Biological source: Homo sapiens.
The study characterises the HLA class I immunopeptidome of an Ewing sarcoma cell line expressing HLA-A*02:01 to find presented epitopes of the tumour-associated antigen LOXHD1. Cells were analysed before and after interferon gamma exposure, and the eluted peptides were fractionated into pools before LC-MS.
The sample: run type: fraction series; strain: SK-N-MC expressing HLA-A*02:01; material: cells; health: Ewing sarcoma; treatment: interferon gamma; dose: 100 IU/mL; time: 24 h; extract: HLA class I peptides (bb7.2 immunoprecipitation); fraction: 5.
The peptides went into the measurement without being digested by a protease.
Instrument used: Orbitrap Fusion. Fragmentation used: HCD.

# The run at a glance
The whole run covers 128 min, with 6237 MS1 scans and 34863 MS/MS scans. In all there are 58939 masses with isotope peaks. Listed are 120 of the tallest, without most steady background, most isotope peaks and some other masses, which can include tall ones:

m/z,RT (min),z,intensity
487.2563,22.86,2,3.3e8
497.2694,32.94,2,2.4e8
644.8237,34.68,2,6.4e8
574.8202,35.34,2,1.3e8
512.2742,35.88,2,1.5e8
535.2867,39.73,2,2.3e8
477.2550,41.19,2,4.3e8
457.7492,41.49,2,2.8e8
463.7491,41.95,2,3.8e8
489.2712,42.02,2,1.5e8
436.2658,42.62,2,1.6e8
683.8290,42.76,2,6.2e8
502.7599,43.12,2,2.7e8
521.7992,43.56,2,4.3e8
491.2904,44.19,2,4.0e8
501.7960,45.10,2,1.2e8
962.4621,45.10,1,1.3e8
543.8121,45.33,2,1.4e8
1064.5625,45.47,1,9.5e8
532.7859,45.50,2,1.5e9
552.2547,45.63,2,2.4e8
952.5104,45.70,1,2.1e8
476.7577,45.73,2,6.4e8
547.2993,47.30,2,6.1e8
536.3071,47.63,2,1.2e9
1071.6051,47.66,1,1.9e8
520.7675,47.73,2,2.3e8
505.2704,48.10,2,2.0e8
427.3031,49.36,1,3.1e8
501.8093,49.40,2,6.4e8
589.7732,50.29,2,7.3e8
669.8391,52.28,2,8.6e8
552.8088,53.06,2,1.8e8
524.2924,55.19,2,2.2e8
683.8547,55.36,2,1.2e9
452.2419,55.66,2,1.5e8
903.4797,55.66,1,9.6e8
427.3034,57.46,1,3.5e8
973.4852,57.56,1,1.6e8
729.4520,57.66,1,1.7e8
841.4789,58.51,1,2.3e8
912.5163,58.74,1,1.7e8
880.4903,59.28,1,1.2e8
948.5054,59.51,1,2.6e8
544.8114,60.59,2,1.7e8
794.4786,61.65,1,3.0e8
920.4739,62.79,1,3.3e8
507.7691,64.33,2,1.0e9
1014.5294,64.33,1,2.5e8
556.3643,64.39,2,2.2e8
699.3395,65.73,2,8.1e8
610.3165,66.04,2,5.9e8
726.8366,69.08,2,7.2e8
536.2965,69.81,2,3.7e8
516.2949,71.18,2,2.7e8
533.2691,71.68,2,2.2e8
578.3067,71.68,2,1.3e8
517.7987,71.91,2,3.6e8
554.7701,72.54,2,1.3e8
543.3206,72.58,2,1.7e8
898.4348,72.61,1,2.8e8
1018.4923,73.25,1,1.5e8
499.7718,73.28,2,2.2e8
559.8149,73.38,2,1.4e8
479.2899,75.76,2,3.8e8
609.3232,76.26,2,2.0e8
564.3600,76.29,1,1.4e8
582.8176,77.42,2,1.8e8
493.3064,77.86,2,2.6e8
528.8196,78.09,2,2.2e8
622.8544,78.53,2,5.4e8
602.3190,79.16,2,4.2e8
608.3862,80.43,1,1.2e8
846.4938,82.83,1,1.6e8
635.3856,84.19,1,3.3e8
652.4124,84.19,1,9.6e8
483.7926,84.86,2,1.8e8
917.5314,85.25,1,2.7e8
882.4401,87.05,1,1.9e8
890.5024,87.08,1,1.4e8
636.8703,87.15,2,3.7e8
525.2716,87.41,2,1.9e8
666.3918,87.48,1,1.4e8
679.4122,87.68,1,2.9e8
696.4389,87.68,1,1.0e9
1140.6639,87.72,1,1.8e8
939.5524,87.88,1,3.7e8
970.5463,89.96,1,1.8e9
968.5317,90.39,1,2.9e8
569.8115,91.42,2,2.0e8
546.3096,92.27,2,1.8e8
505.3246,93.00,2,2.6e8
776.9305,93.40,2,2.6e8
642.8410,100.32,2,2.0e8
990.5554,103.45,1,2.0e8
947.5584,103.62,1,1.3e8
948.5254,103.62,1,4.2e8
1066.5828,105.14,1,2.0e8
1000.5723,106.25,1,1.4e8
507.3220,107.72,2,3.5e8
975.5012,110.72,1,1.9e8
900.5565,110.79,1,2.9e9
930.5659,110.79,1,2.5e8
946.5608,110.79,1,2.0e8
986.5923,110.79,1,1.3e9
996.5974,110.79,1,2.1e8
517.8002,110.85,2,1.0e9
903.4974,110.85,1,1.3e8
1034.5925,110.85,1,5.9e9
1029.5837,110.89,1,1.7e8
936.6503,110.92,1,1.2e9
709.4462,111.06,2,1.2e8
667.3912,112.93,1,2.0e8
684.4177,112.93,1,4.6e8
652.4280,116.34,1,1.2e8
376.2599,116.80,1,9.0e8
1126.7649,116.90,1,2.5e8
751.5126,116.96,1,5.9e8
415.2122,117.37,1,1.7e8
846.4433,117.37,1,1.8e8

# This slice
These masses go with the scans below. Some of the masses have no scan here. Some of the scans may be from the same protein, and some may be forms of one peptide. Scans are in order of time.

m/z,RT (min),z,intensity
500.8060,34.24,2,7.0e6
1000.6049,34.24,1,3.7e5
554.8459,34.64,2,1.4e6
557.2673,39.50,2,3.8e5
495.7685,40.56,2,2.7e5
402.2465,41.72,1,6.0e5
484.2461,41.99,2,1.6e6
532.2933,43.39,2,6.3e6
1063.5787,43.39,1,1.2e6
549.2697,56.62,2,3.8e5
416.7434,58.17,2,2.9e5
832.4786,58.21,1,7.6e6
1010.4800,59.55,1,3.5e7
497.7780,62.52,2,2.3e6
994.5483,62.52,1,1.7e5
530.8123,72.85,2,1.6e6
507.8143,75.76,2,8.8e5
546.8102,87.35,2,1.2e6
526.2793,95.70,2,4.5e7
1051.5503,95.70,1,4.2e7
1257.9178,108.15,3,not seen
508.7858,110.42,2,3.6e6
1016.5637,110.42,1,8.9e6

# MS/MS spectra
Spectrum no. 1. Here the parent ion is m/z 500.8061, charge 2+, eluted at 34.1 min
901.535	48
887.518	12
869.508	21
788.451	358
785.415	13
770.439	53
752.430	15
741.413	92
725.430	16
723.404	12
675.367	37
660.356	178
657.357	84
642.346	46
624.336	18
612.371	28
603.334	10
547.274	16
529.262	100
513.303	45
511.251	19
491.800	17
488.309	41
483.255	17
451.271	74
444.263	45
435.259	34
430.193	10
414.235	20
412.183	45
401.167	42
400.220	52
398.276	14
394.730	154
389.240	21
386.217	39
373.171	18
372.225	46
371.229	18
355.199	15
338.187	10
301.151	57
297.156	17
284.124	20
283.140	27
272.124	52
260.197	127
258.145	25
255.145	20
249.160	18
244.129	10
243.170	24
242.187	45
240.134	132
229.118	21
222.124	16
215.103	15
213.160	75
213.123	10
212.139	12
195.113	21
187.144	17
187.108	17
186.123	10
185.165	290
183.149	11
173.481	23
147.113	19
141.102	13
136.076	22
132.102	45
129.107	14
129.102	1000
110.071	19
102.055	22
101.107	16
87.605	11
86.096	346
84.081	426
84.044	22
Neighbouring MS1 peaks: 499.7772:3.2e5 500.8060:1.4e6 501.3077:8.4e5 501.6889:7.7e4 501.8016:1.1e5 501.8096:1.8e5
Proposed peptide: VLKGDVEKL (99%)
What each peak is: 84.044 immonium E-H2O | 84.081 immonium K-NH3 | 86.096 immonium L/I | 101.107 immonium K | 102.055 immonium E | 132.102 y1 | 185.165 a2 | 186.123 int(KG) | 187.108 int(DV-CO) | 213.160 b2 | 215.103 int(DV) | 229.118 int(VE) | 240.134 int(EK-H2O) | 242.187 y2-H2O | 243.170 y2-NH3 | 258.145 int(EK) | 260.197 y2 | 272.124 int(GDV) | 301.151 int(KGD) | 371.229 y3-H2O | 386.217 y7-NH3 2+ | 389.240 y3 | 394.730 y7 2+ | 398.276 b4 | 400.220 int(KGDV) | 401.167 int(GDVE) | 414.235 int(LKGD) | 435.259 b8 2+ | 451.271 y8 2+ | 488.309 y4 | 491.800 parent-H2O 2+ | 513.303 b5 | 603.334 y5 | 612.371 b6 | 642.346 y6-H2O | 660.356 y6 | 723.404 b7-H2O | 741.413 b7 | 770.439 y7-H2O | 788.451 y7 | 869.508 b8 | 901.535 y8

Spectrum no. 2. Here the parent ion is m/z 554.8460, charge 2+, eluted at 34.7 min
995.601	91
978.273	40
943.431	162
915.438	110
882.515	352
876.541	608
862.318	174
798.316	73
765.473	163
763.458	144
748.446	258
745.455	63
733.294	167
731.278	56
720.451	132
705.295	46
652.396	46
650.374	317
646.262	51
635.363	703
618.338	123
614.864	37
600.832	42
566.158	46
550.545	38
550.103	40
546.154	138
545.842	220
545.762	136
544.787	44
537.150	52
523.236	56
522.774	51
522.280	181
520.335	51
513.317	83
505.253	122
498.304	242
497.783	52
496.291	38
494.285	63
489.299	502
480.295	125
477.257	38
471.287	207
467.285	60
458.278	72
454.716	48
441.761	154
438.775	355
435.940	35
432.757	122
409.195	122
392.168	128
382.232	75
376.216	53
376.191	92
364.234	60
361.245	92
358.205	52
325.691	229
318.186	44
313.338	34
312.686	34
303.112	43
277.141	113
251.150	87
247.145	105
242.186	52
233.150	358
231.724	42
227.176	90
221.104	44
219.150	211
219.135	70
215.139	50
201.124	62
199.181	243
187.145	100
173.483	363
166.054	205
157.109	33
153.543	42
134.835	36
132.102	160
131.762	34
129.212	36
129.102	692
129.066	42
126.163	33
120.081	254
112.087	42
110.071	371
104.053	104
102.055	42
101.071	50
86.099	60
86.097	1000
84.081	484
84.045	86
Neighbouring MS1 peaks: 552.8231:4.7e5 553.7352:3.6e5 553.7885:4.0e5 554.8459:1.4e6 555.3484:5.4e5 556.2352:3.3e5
Proposed peptide: ILHRDIKTL (99%)
What each peak is: 84.081 immonium K-NH3 | 86.097 immonium L/I | 110.071 immonium H | 112.087 immonium R-NH3 | 132.102 y1 | 199.181 a2 | 215.139 y2-H2O | 227.176 b2 | 233.150 y2 | 242.186 int(IK) | 251.150 int(LH) | 318.186 b5 2+ | 361.245 y3 | 364.234 b3 | 409.195 int(HRD) | 432.757 y7-H2O 2+ | 438.775 b7 2+ | 441.761 y7 2+ | 480.295 b8-H2O 2+ | 489.299 b8 2+ | 498.304 y8 2+ | 513.317 int(RDIK) | 520.335 b4 | 522.280 int(LHRD) | 545.842 parent-H2O 2+ | 618.338 b5-NH3 | 635.363 b5 | 720.451 a6 | 745.455 y6 | 748.446 b6 | 876.541 b7 | 882.515 y7 | 995.601 y8

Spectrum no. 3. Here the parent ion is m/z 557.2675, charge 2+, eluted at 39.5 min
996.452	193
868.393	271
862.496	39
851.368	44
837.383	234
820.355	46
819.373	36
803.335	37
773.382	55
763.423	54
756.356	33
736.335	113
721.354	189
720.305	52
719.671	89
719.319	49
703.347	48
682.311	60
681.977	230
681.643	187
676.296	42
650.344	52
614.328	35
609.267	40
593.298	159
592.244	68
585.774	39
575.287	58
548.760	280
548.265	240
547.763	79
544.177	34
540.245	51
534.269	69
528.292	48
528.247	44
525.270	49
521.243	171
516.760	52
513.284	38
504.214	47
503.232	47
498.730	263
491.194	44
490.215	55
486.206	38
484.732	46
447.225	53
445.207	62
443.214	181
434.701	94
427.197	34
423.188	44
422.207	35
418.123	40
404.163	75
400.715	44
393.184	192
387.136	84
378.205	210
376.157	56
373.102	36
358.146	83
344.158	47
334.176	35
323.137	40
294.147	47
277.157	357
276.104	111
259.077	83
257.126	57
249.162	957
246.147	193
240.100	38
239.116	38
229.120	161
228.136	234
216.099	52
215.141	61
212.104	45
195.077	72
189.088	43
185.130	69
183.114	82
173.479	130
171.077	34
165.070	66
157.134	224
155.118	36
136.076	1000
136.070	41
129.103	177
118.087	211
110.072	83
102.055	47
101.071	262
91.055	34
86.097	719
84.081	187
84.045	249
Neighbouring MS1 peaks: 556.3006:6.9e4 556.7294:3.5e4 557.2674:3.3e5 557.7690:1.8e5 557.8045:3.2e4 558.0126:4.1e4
Proposed peptide: YITSQQM[Oxidation]QV (99%)
What each peak is: 84.045 immonium Q-NH3 | 86.097 immonium L/I | 101.071 immonium Q | 118.087 y1 | 136.076 immonium Y | 171.077 int(TS-H2O) | 189.088 int(TS) | 215.141 int(IT) | 216.099 int(SQ) | 228.136 y2-H2O | 229.120 y2-NH3 | 246.147 y2 | 249.162 a2 | 257.126 int(QQ) | 276.104 int(QM[Oxidation]) | 277.157 b2 | 344.158 int(SQQ) | 376.157 y3-NH3 | 378.205 b3 | 393.184 y3 | 404.163 int(QQM[Oxidation]) | 445.207 int(TSQQ) | 447.225 b4-H2O | 491.194 int(SQQM[Oxidation]) | 503.232 y4-H2O | 504.214 y4-NH3 | 521.243 y4 | 525.270 parent-CH4SO 2+ | 548.265 parent-H2O 2+ | 548.760 parent-NH3 2+ | 575.287 b5-H2O | 593.298 b5 | 703.347 b6-H2O | 721.354 b6 | 736.335 y6 | 773.382 y7-CH4SO | 819.373 y7-H2O | 820.355 y7-NH3 | 837.383 y7 | 851.368 b7-NH3 | 868.393 b7 | 996.452 b8

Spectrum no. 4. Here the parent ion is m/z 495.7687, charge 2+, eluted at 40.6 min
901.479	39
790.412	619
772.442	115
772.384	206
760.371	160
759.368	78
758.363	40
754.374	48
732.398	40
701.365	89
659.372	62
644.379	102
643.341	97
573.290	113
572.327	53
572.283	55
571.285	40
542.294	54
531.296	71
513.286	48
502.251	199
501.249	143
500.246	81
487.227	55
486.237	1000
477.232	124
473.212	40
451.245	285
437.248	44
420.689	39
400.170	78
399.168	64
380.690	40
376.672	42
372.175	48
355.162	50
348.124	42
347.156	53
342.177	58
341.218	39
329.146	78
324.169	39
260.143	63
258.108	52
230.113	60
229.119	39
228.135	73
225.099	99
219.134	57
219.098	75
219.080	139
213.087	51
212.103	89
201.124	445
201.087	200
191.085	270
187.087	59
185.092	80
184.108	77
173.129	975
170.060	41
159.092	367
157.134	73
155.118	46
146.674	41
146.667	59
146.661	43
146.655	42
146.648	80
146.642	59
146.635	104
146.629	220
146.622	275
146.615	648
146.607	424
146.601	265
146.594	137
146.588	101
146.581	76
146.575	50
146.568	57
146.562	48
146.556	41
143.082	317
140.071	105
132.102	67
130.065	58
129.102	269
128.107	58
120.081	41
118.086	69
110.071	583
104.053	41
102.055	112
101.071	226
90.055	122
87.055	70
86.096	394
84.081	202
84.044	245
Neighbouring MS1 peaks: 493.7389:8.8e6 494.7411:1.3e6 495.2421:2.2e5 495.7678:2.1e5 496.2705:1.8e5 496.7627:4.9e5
Proposed peptide: TVMKAIQEA (99%)
What each peak is: 84.044 immonium E-H2O | 84.081 immonium K-NH3 | 86.096 immonium L/I | 90.055 y1 | 101.071 immonium Q | 102.055 immonium E | 104.053 immonium M | 173.129 a2 | 201.087 y2-H2O | 201.124 b2 | 219.098 y2 | 329.146 y3-H2O | 347.156 y3 | 451.245 b8 2+ | 513.286 b5-H2O | 531.296 b5 | 644.379 b6 | 659.372 y6 | 772.442 b7 | 790.412 y7 | 901.479 b8

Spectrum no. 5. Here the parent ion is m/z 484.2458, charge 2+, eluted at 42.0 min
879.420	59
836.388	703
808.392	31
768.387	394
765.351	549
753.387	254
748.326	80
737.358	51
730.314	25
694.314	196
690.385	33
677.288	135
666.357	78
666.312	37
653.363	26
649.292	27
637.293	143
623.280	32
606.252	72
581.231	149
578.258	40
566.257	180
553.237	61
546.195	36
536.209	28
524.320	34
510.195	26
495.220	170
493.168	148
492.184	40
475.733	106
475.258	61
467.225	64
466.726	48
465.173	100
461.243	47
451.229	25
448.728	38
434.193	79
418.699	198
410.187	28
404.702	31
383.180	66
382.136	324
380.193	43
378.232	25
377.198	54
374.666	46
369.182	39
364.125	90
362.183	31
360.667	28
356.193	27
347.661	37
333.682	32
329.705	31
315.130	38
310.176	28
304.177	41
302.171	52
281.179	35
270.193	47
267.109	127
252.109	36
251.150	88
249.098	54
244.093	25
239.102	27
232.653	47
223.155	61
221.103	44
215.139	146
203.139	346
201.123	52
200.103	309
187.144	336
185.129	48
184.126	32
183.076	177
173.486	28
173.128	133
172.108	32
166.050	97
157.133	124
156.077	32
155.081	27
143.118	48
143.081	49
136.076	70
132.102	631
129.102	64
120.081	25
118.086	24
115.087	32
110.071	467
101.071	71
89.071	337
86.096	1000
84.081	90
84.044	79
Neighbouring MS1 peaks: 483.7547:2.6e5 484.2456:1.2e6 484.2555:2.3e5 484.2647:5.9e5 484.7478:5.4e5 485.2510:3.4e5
Proposed peptide: AQDEHLAAI (99%)
What each peak is: 84.044 immonium E-H2O | 86.096 immonium L/I | 101.071 immonium Q | 110.071 immonium H | 115.087 int(AA-CO) | 132.102 y1 | 143.081 int(AA) | 172.108 a2 | 183.076 b2-NH3 | 185.129 y2-H2O | 200.103 b2 | 203.139 y2 | 223.155 int(HL-CO) | 244.093 int(QD) | 249.098 int(EH-H2O) | 251.150 int(HL) | 267.109 int(EH) | 315.130 b3 | 347.661 b6 2+ | 362.183 int(EHL-H2O) | 364.125 int(DEH-H2O) | 374.666 b7-NH3 2+ | 380.193 int(EHL) | 382.136 int(DEH) | 383.180 b7 2+ | 410.187 b8-NH3 2+ | 418.699 b8 2+ | 448.728 y8 2+ | 451.229 int(EHLA) | 475.733 parent-NH3 2+ | 495.220 int(DEHL) | 510.195 int(QDEH) | 524.320 y5 | 553.237 a5 | 581.231 b5 | 653.363 y6 | 677.288 b6-NH3 | 694.314 b6 | 737.358 a7 | 748.326 b7-NH3 | 765.351 b7 | 768.387 y7 | 808.392 a8 | 836.388 b8 | 879.420 y8-NH3

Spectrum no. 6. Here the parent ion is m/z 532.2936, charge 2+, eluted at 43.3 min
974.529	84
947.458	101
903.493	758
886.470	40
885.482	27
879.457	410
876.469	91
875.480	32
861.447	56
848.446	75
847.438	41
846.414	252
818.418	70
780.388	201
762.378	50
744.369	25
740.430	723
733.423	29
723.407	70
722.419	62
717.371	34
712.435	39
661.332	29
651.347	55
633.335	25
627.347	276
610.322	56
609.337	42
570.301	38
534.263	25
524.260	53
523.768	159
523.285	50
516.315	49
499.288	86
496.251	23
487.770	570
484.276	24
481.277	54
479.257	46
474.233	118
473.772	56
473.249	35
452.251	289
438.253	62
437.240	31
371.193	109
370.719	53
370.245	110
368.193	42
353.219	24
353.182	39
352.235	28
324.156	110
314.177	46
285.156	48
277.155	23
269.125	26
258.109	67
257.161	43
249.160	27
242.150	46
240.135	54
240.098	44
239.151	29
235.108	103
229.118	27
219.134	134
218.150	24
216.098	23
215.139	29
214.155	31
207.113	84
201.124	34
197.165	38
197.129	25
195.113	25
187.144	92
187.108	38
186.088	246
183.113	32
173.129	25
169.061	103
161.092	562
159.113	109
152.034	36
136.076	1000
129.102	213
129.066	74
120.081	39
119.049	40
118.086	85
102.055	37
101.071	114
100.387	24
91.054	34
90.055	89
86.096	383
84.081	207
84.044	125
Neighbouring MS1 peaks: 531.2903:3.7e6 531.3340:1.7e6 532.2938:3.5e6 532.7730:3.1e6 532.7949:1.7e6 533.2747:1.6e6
Proposed peptide: KQIEQLYAA (99%)
What each peak is: 84.044 immonium E-H2O | 84.081 immonium K-NH3 | 86.096 immonium L/I | 90.055 y1 | 101.071 immonium Q | 102.055 immonium E | 136.076 immonium Y | 161.092 y2 | 207.113 int(YA-CO) | 214.155 int(QI-CO) | 235.108 int(YA) | 239.151 b2-H2O | 240.098 int(EQ-H2O) | 240.135 b2-NH3 | 242.150 int(QI) | 249.160 int(LY-CO) | 257.161 b2 | 258.109 int(EQ) | 277.155 int(LY) | 314.177 b5 2+ | 324.156 y3 | 352.235 b3-H2O | 353.182 int(QIE-H2O) | 353.219 b3-NH3 | 370.245 b3 | 370.719 b6 2+ | 371.193 int(QIE) | 437.240 y4 | 452.251 b7 2+ | 479.257 b8-NH3 2+ | 481.277 b4-H2O | 484.276 int(IEQL) | 487.770 b8 2+ | 499.288 b4 | 523.285 parent-H2O 2+ | 609.337 b5-H2O | 610.322 b5-NH3 | 627.347 b5 | 712.435 a6 | 722.419 b6-H2O | 723.407 b6-NH3 | 740.430 b6 | 885.482 b7-H2O | 886.470 b7-NH3 | 903.493 b7 | 974.529 b8
Likely also present: GQVERFETV (2+, m/z 532.77): 118.086 y1 | 186.088 b2 | 219.134 y2 | 285.156 b3 | 570.301 b5 | 651.347 y5 | 717.371 b6 | 780.388 y6 | 846.414 b7 | 879.457 y7 | 947.458 b8

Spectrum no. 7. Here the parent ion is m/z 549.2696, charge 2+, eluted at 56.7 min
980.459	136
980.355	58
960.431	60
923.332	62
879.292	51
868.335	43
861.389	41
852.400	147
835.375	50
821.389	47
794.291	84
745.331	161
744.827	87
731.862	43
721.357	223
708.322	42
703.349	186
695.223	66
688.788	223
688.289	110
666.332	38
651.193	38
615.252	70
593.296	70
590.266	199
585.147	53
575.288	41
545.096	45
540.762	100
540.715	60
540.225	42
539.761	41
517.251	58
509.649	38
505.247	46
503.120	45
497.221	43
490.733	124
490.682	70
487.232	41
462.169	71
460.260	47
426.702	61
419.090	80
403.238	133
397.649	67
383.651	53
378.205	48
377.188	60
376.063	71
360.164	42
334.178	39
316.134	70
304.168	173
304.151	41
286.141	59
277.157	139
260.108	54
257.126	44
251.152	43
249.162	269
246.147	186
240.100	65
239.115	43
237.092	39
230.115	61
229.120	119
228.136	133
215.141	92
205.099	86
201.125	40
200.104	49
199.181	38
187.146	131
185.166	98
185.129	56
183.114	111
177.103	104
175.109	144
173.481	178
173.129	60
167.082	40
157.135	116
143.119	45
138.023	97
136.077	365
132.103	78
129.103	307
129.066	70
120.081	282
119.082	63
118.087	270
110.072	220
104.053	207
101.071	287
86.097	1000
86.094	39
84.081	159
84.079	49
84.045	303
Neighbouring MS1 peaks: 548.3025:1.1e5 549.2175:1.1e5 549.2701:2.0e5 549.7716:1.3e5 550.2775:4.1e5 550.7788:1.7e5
Compared with scan 3, the neutral mass is about 16.00 Da lighter. Shared peaks include that scan's b2, b3, b5, b6, y1 and y2. Moved by the same mass: scan 3's b7 to 852.400, b8 to 980.459, y3 to 377.188, y4 to 505.247, y7 to 821.389.
Proposed peptide: YITSQQMQV (99%)
What each peak is: 84.045 immonium Q-NH3 | 86.097 immonium L/I | 101.071 immonium Q | 104.053 immonium M | 118.087 y1 | 136.077 immonium Y | 228.136 y2-H2O | 229.120 y2-NH3 | 246.147 y2 | 249.162 a2 | 277.157 b2 | 360.164 y3-NH3 | 377.188 y3 | 378.205 b3 | 505.247 y4 | 540.762 parent-NH3 2+ | 575.288 b5-H2O | 593.296 b5 | 703.349 b6-H2O | 721.357 b6 | 821.389 y7 | 835.375 b7-NH3 | 852.400 b7 | 980.459 b8

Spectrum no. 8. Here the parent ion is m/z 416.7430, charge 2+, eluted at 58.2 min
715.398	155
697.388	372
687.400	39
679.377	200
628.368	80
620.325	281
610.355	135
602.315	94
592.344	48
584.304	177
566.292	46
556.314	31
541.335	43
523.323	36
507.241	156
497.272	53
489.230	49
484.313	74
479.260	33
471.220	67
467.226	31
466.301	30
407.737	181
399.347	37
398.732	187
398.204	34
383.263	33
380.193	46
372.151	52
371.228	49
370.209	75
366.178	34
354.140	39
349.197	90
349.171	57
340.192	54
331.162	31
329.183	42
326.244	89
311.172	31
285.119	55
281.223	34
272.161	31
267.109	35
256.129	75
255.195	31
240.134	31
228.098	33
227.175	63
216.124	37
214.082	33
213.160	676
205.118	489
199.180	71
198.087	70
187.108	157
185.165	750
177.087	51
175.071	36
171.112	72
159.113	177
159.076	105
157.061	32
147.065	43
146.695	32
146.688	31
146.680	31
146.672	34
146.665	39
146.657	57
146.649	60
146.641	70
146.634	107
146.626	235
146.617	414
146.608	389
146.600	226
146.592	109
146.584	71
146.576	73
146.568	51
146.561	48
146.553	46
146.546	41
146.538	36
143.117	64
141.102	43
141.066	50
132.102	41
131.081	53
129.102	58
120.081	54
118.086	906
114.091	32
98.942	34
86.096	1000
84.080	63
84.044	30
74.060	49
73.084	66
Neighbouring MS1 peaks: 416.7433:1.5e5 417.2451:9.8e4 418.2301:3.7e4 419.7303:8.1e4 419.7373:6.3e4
Proposed peptide: VLIGTGSSV (99%)
What each peak is: 74.060 immonium T | 86.096 immonium L/I | 118.086 y1 | 131.081 int(GT-CO) | 141.066 int(GT-H2O) | 143.117 int(IG-CO) | 157.061 int(SS-H2O) | 159.076 int(GT) | 171.112 int(IG) | 175.071 int(SS) | 185.165 a2 | 187.108 y2-H2O | 199.180 int(LI-CO) | 205.118 y2 | 213.160 b2 | 227.175 int(LI) | 272.161 int(IGT) | 326.244 b3 | 329.183 int(IGTG) | 331.162 y4-H2O | 349.171 y4 | 383.263 b4 | 407.737 parent-H2O 2+ | 466.301 b5-H2O | 484.313 b5 | 489.230 y6-H2O | 507.241 y6 | 523.323 b6-H2O | 541.335 b6 | 602.315 y7-H2O | 610.355 b7-H2O | 620.325 y7 | 628.368 b7 | 687.400 a8 | 697.388 b8-H2O | 715.398 b8

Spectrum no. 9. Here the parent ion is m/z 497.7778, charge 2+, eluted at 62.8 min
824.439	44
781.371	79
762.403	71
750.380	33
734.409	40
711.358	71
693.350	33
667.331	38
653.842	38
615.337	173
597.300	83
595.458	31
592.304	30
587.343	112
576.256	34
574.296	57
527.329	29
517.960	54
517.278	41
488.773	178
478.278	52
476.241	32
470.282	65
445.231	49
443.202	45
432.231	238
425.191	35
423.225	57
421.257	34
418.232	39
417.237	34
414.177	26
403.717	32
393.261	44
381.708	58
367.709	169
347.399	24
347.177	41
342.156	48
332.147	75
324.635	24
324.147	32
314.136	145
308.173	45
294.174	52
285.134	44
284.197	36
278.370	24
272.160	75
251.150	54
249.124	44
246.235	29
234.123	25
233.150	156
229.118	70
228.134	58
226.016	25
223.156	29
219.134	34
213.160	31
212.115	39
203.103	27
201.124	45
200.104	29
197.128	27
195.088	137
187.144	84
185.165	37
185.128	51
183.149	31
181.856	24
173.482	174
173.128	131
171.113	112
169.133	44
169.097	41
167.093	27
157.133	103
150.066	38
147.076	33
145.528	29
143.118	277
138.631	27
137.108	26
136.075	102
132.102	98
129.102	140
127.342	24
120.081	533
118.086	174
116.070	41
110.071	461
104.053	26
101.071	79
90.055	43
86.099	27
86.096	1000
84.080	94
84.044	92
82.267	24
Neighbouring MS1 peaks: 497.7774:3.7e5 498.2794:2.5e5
Proposed peptide: GLLHGHFTL (99%)
What each peak is: 86.096 immonium L/I | 110.071 immonium H | 120.081 immonium F | 132.102 y1 | 143.118 a2 | 167.093 int(HG-CO) | 171.113 b2 | 195.088 int(HG) | 223.156 int(LH-CO) | 233.150 y2 | 249.124 int(FT) | 251.150 int(LH) | 284.197 b3 | 285.134 int(HF) | 308.173 b6 2+ | 332.147 int(HGH) | 342.156 int(GHF) | 347.177 y6-H2O 2+ | 381.708 b7 2+ | 393.261 a4 | 403.717 y7-H2O 2+ | 421.257 b4 | 423.225 b8-H2O 2+ | 432.231 b8 2+ | 443.202 int(GHFT) | 445.231 int(LHGH) | 478.278 b5 | 488.773 parent-H2O 2+ | 517.278 y4 | 574.296 y5 | 587.343 a6 | 615.337 b6 | 693.350 y6-H2O | 711.358 y6 | 734.409 a7 | 762.403 b7 | 824.439 y7

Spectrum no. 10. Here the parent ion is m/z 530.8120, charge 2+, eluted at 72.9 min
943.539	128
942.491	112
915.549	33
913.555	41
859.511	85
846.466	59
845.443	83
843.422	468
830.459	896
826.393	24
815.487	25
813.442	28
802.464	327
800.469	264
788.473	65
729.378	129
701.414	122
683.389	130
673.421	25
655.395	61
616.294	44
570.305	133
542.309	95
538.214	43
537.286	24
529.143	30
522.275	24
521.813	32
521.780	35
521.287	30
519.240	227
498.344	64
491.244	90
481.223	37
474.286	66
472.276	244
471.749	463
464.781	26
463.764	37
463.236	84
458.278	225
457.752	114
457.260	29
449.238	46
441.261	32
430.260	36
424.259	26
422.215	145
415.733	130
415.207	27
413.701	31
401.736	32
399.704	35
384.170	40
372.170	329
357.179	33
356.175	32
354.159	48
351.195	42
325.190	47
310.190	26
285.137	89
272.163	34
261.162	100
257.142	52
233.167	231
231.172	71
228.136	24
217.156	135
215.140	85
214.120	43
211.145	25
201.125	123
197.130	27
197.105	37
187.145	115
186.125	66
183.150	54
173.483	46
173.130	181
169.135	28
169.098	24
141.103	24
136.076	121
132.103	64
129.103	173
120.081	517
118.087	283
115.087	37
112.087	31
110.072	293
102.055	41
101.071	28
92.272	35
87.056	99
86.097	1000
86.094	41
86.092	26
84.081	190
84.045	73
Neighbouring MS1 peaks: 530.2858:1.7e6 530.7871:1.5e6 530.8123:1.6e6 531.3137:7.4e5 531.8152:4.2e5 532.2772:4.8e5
Proposed peptide: FLGRINEIV (99%)
What each peak is: 84.045 immonium E-H2O | 86.097 immonium L/I | 87.056 immonium N | 102.055 immonium E | 112.087 immonium R-NH3 | 118.087 y1 | 120.081 immonium F | 228.136 int(IN) | 231.172 y2 | 233.167 a2 | 261.162 b2 | 357.179 int(INE) | 415.733 b7 2+ | 441.261 int(GRIN) | 457.260 b4-NH3 | 463.764 b8-NH3 2+ | 472.276 b8 2+ | 474.286 b4 | 521.813 parent-H2O 2+ | 673.421 a6 | 701.414 b6 | 800.469 y7 | 802.464 a7 | 830.459 b7 | 913.555 y8 | 915.549 a8 | 943.539 b8

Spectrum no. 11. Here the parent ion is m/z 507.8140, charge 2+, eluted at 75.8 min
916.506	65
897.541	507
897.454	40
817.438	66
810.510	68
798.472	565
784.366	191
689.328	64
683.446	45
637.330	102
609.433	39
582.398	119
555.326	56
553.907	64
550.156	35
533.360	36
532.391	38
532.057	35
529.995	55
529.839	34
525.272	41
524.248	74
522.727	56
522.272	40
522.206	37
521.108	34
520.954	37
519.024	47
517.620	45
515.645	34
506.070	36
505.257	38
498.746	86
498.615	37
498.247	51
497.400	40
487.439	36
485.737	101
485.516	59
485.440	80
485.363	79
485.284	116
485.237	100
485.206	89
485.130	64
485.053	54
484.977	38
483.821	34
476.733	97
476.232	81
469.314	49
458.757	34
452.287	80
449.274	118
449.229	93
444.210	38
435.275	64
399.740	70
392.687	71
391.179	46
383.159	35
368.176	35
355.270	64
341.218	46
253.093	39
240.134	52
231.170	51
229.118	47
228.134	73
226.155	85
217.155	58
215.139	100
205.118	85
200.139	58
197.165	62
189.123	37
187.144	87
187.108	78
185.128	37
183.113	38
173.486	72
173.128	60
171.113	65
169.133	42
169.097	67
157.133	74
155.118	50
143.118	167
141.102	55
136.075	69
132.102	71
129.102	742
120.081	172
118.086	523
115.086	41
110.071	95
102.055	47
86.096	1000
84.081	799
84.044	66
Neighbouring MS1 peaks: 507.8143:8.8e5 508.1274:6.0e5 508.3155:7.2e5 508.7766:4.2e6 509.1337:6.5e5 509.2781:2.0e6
Proposed peptide: KILNITDVV (99%)
What each peak is: 84.081 immonium K-NH3 | 86.096 immonium L/I | 118.086 y1 | 217.155 y2 | 226.155 b4-H2O 2+ | 341.218 int(ILN) | 355.270 b3 | 399.740 b7 2+ | 444.210 int(NITD) | 449.274 b8 2+ | 452.287 b4-NH3 | 469.314 b4 | 582.398 b5 | 683.446 b6 | 798.472 b7 | 897.541 b8

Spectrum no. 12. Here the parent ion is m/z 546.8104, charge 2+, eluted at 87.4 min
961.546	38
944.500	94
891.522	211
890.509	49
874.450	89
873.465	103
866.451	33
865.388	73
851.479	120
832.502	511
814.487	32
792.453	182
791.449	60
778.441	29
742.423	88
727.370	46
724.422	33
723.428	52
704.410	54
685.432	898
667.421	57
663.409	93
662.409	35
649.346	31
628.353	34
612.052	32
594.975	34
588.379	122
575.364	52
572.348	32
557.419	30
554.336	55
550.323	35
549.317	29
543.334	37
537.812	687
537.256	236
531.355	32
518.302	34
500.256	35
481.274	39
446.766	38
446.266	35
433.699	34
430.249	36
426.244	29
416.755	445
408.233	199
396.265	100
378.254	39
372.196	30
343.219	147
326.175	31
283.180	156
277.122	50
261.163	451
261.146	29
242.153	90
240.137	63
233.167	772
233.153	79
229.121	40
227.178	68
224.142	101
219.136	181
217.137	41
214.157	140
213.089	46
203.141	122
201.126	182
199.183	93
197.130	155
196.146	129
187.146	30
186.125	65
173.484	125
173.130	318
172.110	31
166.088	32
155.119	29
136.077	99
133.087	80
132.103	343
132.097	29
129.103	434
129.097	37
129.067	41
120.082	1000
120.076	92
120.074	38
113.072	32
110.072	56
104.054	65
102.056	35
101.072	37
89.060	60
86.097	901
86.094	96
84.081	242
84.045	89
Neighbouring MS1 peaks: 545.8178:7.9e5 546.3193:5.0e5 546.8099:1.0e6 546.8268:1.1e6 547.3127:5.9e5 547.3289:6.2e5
Proposed peptide: QLFEKIMAL (98%)
What each peak is: 84.045 immonium E-H2O | 84.081 immonium K-NH3 | 86.097 immonium L/I | 101.072 a1 | 102.056 immonium E | 104.054 immonium M | 120.082 immonium F | 132.103 y1 | 203.141 y2 | 214.157 a2 | 224.142 b2-H2O | 242.153 b2 | 372.196 b3-NH3 | 426.244 y7 2+ | 500.256 b4-H2O | 518.302 int(LFEK) | 537.812 parent-H2O 2+ | 575.364 y5 | 628.353 b5-H2O | 704.410 y6 | 742.423 b6-NH3 | 851.479 y7 | 873.465 b7-NH3 | 944.500 b8-NH3

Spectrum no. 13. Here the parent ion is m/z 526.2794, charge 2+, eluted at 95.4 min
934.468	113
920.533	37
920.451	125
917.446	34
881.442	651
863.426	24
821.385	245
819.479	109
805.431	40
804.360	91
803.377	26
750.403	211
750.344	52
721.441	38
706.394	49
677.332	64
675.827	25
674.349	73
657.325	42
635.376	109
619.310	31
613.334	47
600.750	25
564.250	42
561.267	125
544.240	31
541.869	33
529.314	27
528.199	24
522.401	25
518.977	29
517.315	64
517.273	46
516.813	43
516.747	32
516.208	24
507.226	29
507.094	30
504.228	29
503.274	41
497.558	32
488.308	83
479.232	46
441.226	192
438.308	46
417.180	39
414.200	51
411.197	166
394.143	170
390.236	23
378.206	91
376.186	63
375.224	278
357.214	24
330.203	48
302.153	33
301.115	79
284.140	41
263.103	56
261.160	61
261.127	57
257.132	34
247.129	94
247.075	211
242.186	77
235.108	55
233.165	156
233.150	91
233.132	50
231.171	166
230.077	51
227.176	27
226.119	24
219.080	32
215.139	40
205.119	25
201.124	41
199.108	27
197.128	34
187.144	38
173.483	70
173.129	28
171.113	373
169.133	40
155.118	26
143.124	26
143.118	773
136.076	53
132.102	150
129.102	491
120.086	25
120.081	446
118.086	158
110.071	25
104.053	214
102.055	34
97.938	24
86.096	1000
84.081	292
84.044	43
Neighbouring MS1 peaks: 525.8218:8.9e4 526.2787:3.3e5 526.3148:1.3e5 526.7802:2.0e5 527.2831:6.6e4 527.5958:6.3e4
Proposed peptide: AVMDFIKDL (99%)
What each peak is: 84.081 immonium K-NH3 | 86.096 immonium L/I | 104.053 immonium M | 120.081 immonium F | 132.102 y1 | 143.118 a2 | 171.113 b2 | 219.080 int(MD-CO) | 235.108 int(DF-CO) | 242.186 int(IK) | 247.075 int(MD) | 247.129 y2 | 263.103 int(DF) | 284.140 b3-H2O | 302.153 b3 | 357.214 y3-H2O | 375.224 y3 | 394.143 int(MDF) | 417.180 b4 | 441.226 y7 2+ | 488.308 y4 | 507.226 int(MDFI) | 517.273 parent-H2O 2+ | 564.250 b5 | 635.376 y5 | 677.332 b6 | 750.403 y6 | 805.431 b7 | 863.426 y7-H2O | 881.442 y7 | 920.451 b8
Likely also present: FLDNAIM[Oxidation]IV (2+, m/z 526.28): 118.086 y1 | 231.171 y2 | 261.160 b2 | 376.186 b3 | 378.206 y3 | 561.267 b5 | 674.349 b6 | 821.385 b7 | 934.468 b8

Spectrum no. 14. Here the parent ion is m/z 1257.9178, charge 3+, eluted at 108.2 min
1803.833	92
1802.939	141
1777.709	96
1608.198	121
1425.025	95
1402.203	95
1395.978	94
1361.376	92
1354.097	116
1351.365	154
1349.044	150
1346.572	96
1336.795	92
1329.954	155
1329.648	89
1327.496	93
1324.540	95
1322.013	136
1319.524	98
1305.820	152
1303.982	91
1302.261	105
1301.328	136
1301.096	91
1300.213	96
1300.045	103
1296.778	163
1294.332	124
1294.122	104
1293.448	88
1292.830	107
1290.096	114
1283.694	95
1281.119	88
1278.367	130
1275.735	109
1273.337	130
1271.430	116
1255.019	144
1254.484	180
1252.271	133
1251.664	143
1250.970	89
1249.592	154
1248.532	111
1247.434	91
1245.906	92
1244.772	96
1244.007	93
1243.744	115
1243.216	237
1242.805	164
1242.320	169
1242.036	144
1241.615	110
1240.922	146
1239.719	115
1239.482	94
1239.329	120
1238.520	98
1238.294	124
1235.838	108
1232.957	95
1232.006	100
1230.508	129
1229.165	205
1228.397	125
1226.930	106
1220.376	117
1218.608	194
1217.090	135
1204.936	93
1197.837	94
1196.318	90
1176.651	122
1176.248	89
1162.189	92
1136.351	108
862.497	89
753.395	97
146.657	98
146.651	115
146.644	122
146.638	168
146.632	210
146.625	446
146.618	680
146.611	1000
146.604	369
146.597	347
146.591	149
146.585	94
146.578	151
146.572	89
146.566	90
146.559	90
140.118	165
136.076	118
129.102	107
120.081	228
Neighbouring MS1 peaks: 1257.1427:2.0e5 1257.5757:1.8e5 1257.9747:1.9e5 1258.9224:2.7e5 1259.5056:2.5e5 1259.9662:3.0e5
Proposed peptide: none found

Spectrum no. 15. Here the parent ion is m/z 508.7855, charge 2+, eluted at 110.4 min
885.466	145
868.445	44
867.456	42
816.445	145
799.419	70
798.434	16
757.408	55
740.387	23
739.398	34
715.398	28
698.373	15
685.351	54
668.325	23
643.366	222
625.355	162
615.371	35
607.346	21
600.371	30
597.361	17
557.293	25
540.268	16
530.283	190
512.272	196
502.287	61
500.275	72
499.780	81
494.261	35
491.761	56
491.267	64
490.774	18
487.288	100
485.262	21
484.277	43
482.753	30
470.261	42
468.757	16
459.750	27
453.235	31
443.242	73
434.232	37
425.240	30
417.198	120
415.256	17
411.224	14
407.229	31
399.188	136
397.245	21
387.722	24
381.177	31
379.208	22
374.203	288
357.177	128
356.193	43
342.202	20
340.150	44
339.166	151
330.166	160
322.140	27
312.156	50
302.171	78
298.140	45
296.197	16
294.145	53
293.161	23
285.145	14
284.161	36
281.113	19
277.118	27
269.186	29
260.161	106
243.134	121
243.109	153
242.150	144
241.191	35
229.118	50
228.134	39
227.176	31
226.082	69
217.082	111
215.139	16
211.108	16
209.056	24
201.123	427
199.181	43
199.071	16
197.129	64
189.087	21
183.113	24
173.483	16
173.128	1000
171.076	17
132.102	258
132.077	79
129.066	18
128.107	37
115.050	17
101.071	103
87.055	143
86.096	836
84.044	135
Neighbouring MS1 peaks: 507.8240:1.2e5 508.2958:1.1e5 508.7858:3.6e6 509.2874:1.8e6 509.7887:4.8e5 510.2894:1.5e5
Proposed peptide: SLTDLLNQL (99%)
What each peak is: 84.044 immonium Q-NH3 | 86.096 immonium L/I | 87.055 immonium N | 101.071 immonium Q | 132.102 y1 | 173.128 a2 | 183.113 b2-H2O | 189.087 int(TD-CO) | 197.129 int(LT-H2O) | 199.071 int(TD-H2O) | 199.181 int(LL-CO) | 201.123 b2 | 215.139 int(LT) | 217.082 int(TD) | 227.176 int(LL) | 228.134 int(LN) | 229.118 int(DL) | 242.150 y2-H2O | 243.109 int(NQ) | 243.134 y2-NH3 | 260.161 y2 | 284.161 b3-H2O | 302.171 b3 | 312.156 int(LTD-H2O) | 330.166 int(LTD) | 342.202 int(DLL) | 356.193 y3-H2O | 357.177 y3-NH3 | 374.203 y3 | 399.188 b4-H2O | 417.198 b4 | 470.261 y4-NH3 | 487.288 y4 | 499.780 parent-H2O 2+ | 500.275 parent-NH3 2+ | 502.287 a5 | 512.272 b5-H2O | 530.283 b5 | 600.371 y5 | 615.371 a6 | 625.355 b6-H2O | 643.366 b6 | 698.373 y6-NH3 | 715.398 y6 | 739.398 b7-H2O | 740.387 b7-NH3 | 757.408 b7 | 798.434 y7-H2O | 799.419 y7-NH3 | 816.445 y7 | 867.456 b8-H2O | 868.445 b8-NH3 | 885.466 b8

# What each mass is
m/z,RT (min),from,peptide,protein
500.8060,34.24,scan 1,VLKGDVEKL,ACTR2
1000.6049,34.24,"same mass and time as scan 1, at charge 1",VLKGDVEKL,ACTR2
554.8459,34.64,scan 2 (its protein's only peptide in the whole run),ILHRDIKTL,NEK9 (rests on one peptide)
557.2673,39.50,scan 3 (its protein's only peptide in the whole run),YITSQQM[Oxidation]QV,NCOR1 (rests on one peptide)
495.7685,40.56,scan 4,TVMKAIQEA,SOX6
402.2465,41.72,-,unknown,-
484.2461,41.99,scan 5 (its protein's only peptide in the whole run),AQDEHLAAI,CHAC1 (rests on one peptide)
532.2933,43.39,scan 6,KQIEQLYAA,SOX6
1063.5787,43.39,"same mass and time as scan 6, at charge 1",KQIEQLYAA,SOX6
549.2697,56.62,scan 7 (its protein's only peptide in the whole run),YITSQQMQV,NCOR1 (rests on one peptide)
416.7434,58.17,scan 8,VLIGTGSSV,TTC38
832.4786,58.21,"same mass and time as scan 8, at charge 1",VLIGTGSSV,TTC38
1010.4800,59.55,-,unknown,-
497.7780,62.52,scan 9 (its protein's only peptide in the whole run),GLLHGHFTL,ELP1 (rests on one peptide)
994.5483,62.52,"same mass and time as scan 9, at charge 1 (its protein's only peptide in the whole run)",GLLHGHFTL,ELP1 (rests on one peptide)
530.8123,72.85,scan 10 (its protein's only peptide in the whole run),FLGRINEIV,CLPB (rests on one peptide)
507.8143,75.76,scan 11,KILNITDVV,NIPBL
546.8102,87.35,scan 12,QLFEKIMAL,AQR
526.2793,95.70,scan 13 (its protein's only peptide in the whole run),AVMDFIKDL,POLK (rests on one peptide)
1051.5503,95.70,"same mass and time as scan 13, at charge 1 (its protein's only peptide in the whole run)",AVMDFIKDL,POLK (rests on one peptide)
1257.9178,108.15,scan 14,unknown,-
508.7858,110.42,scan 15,SLTDLLNQL,NIPBL
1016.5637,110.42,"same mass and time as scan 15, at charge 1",SLTDLLNQL,NIPBL

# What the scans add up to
- Scans 4 and 6: 2 peptides of Transcription factor SOX-6 (SOX6, P35712). These scans cover residues 364-372 and 495-503 of its 828 residues.
- Scans 11 and 15: 2 peptides of Nipped-B-like protein (NIPBL, Q6KC79). These scans cover residues 18-26 and 1929-1937 of its 2804 residues.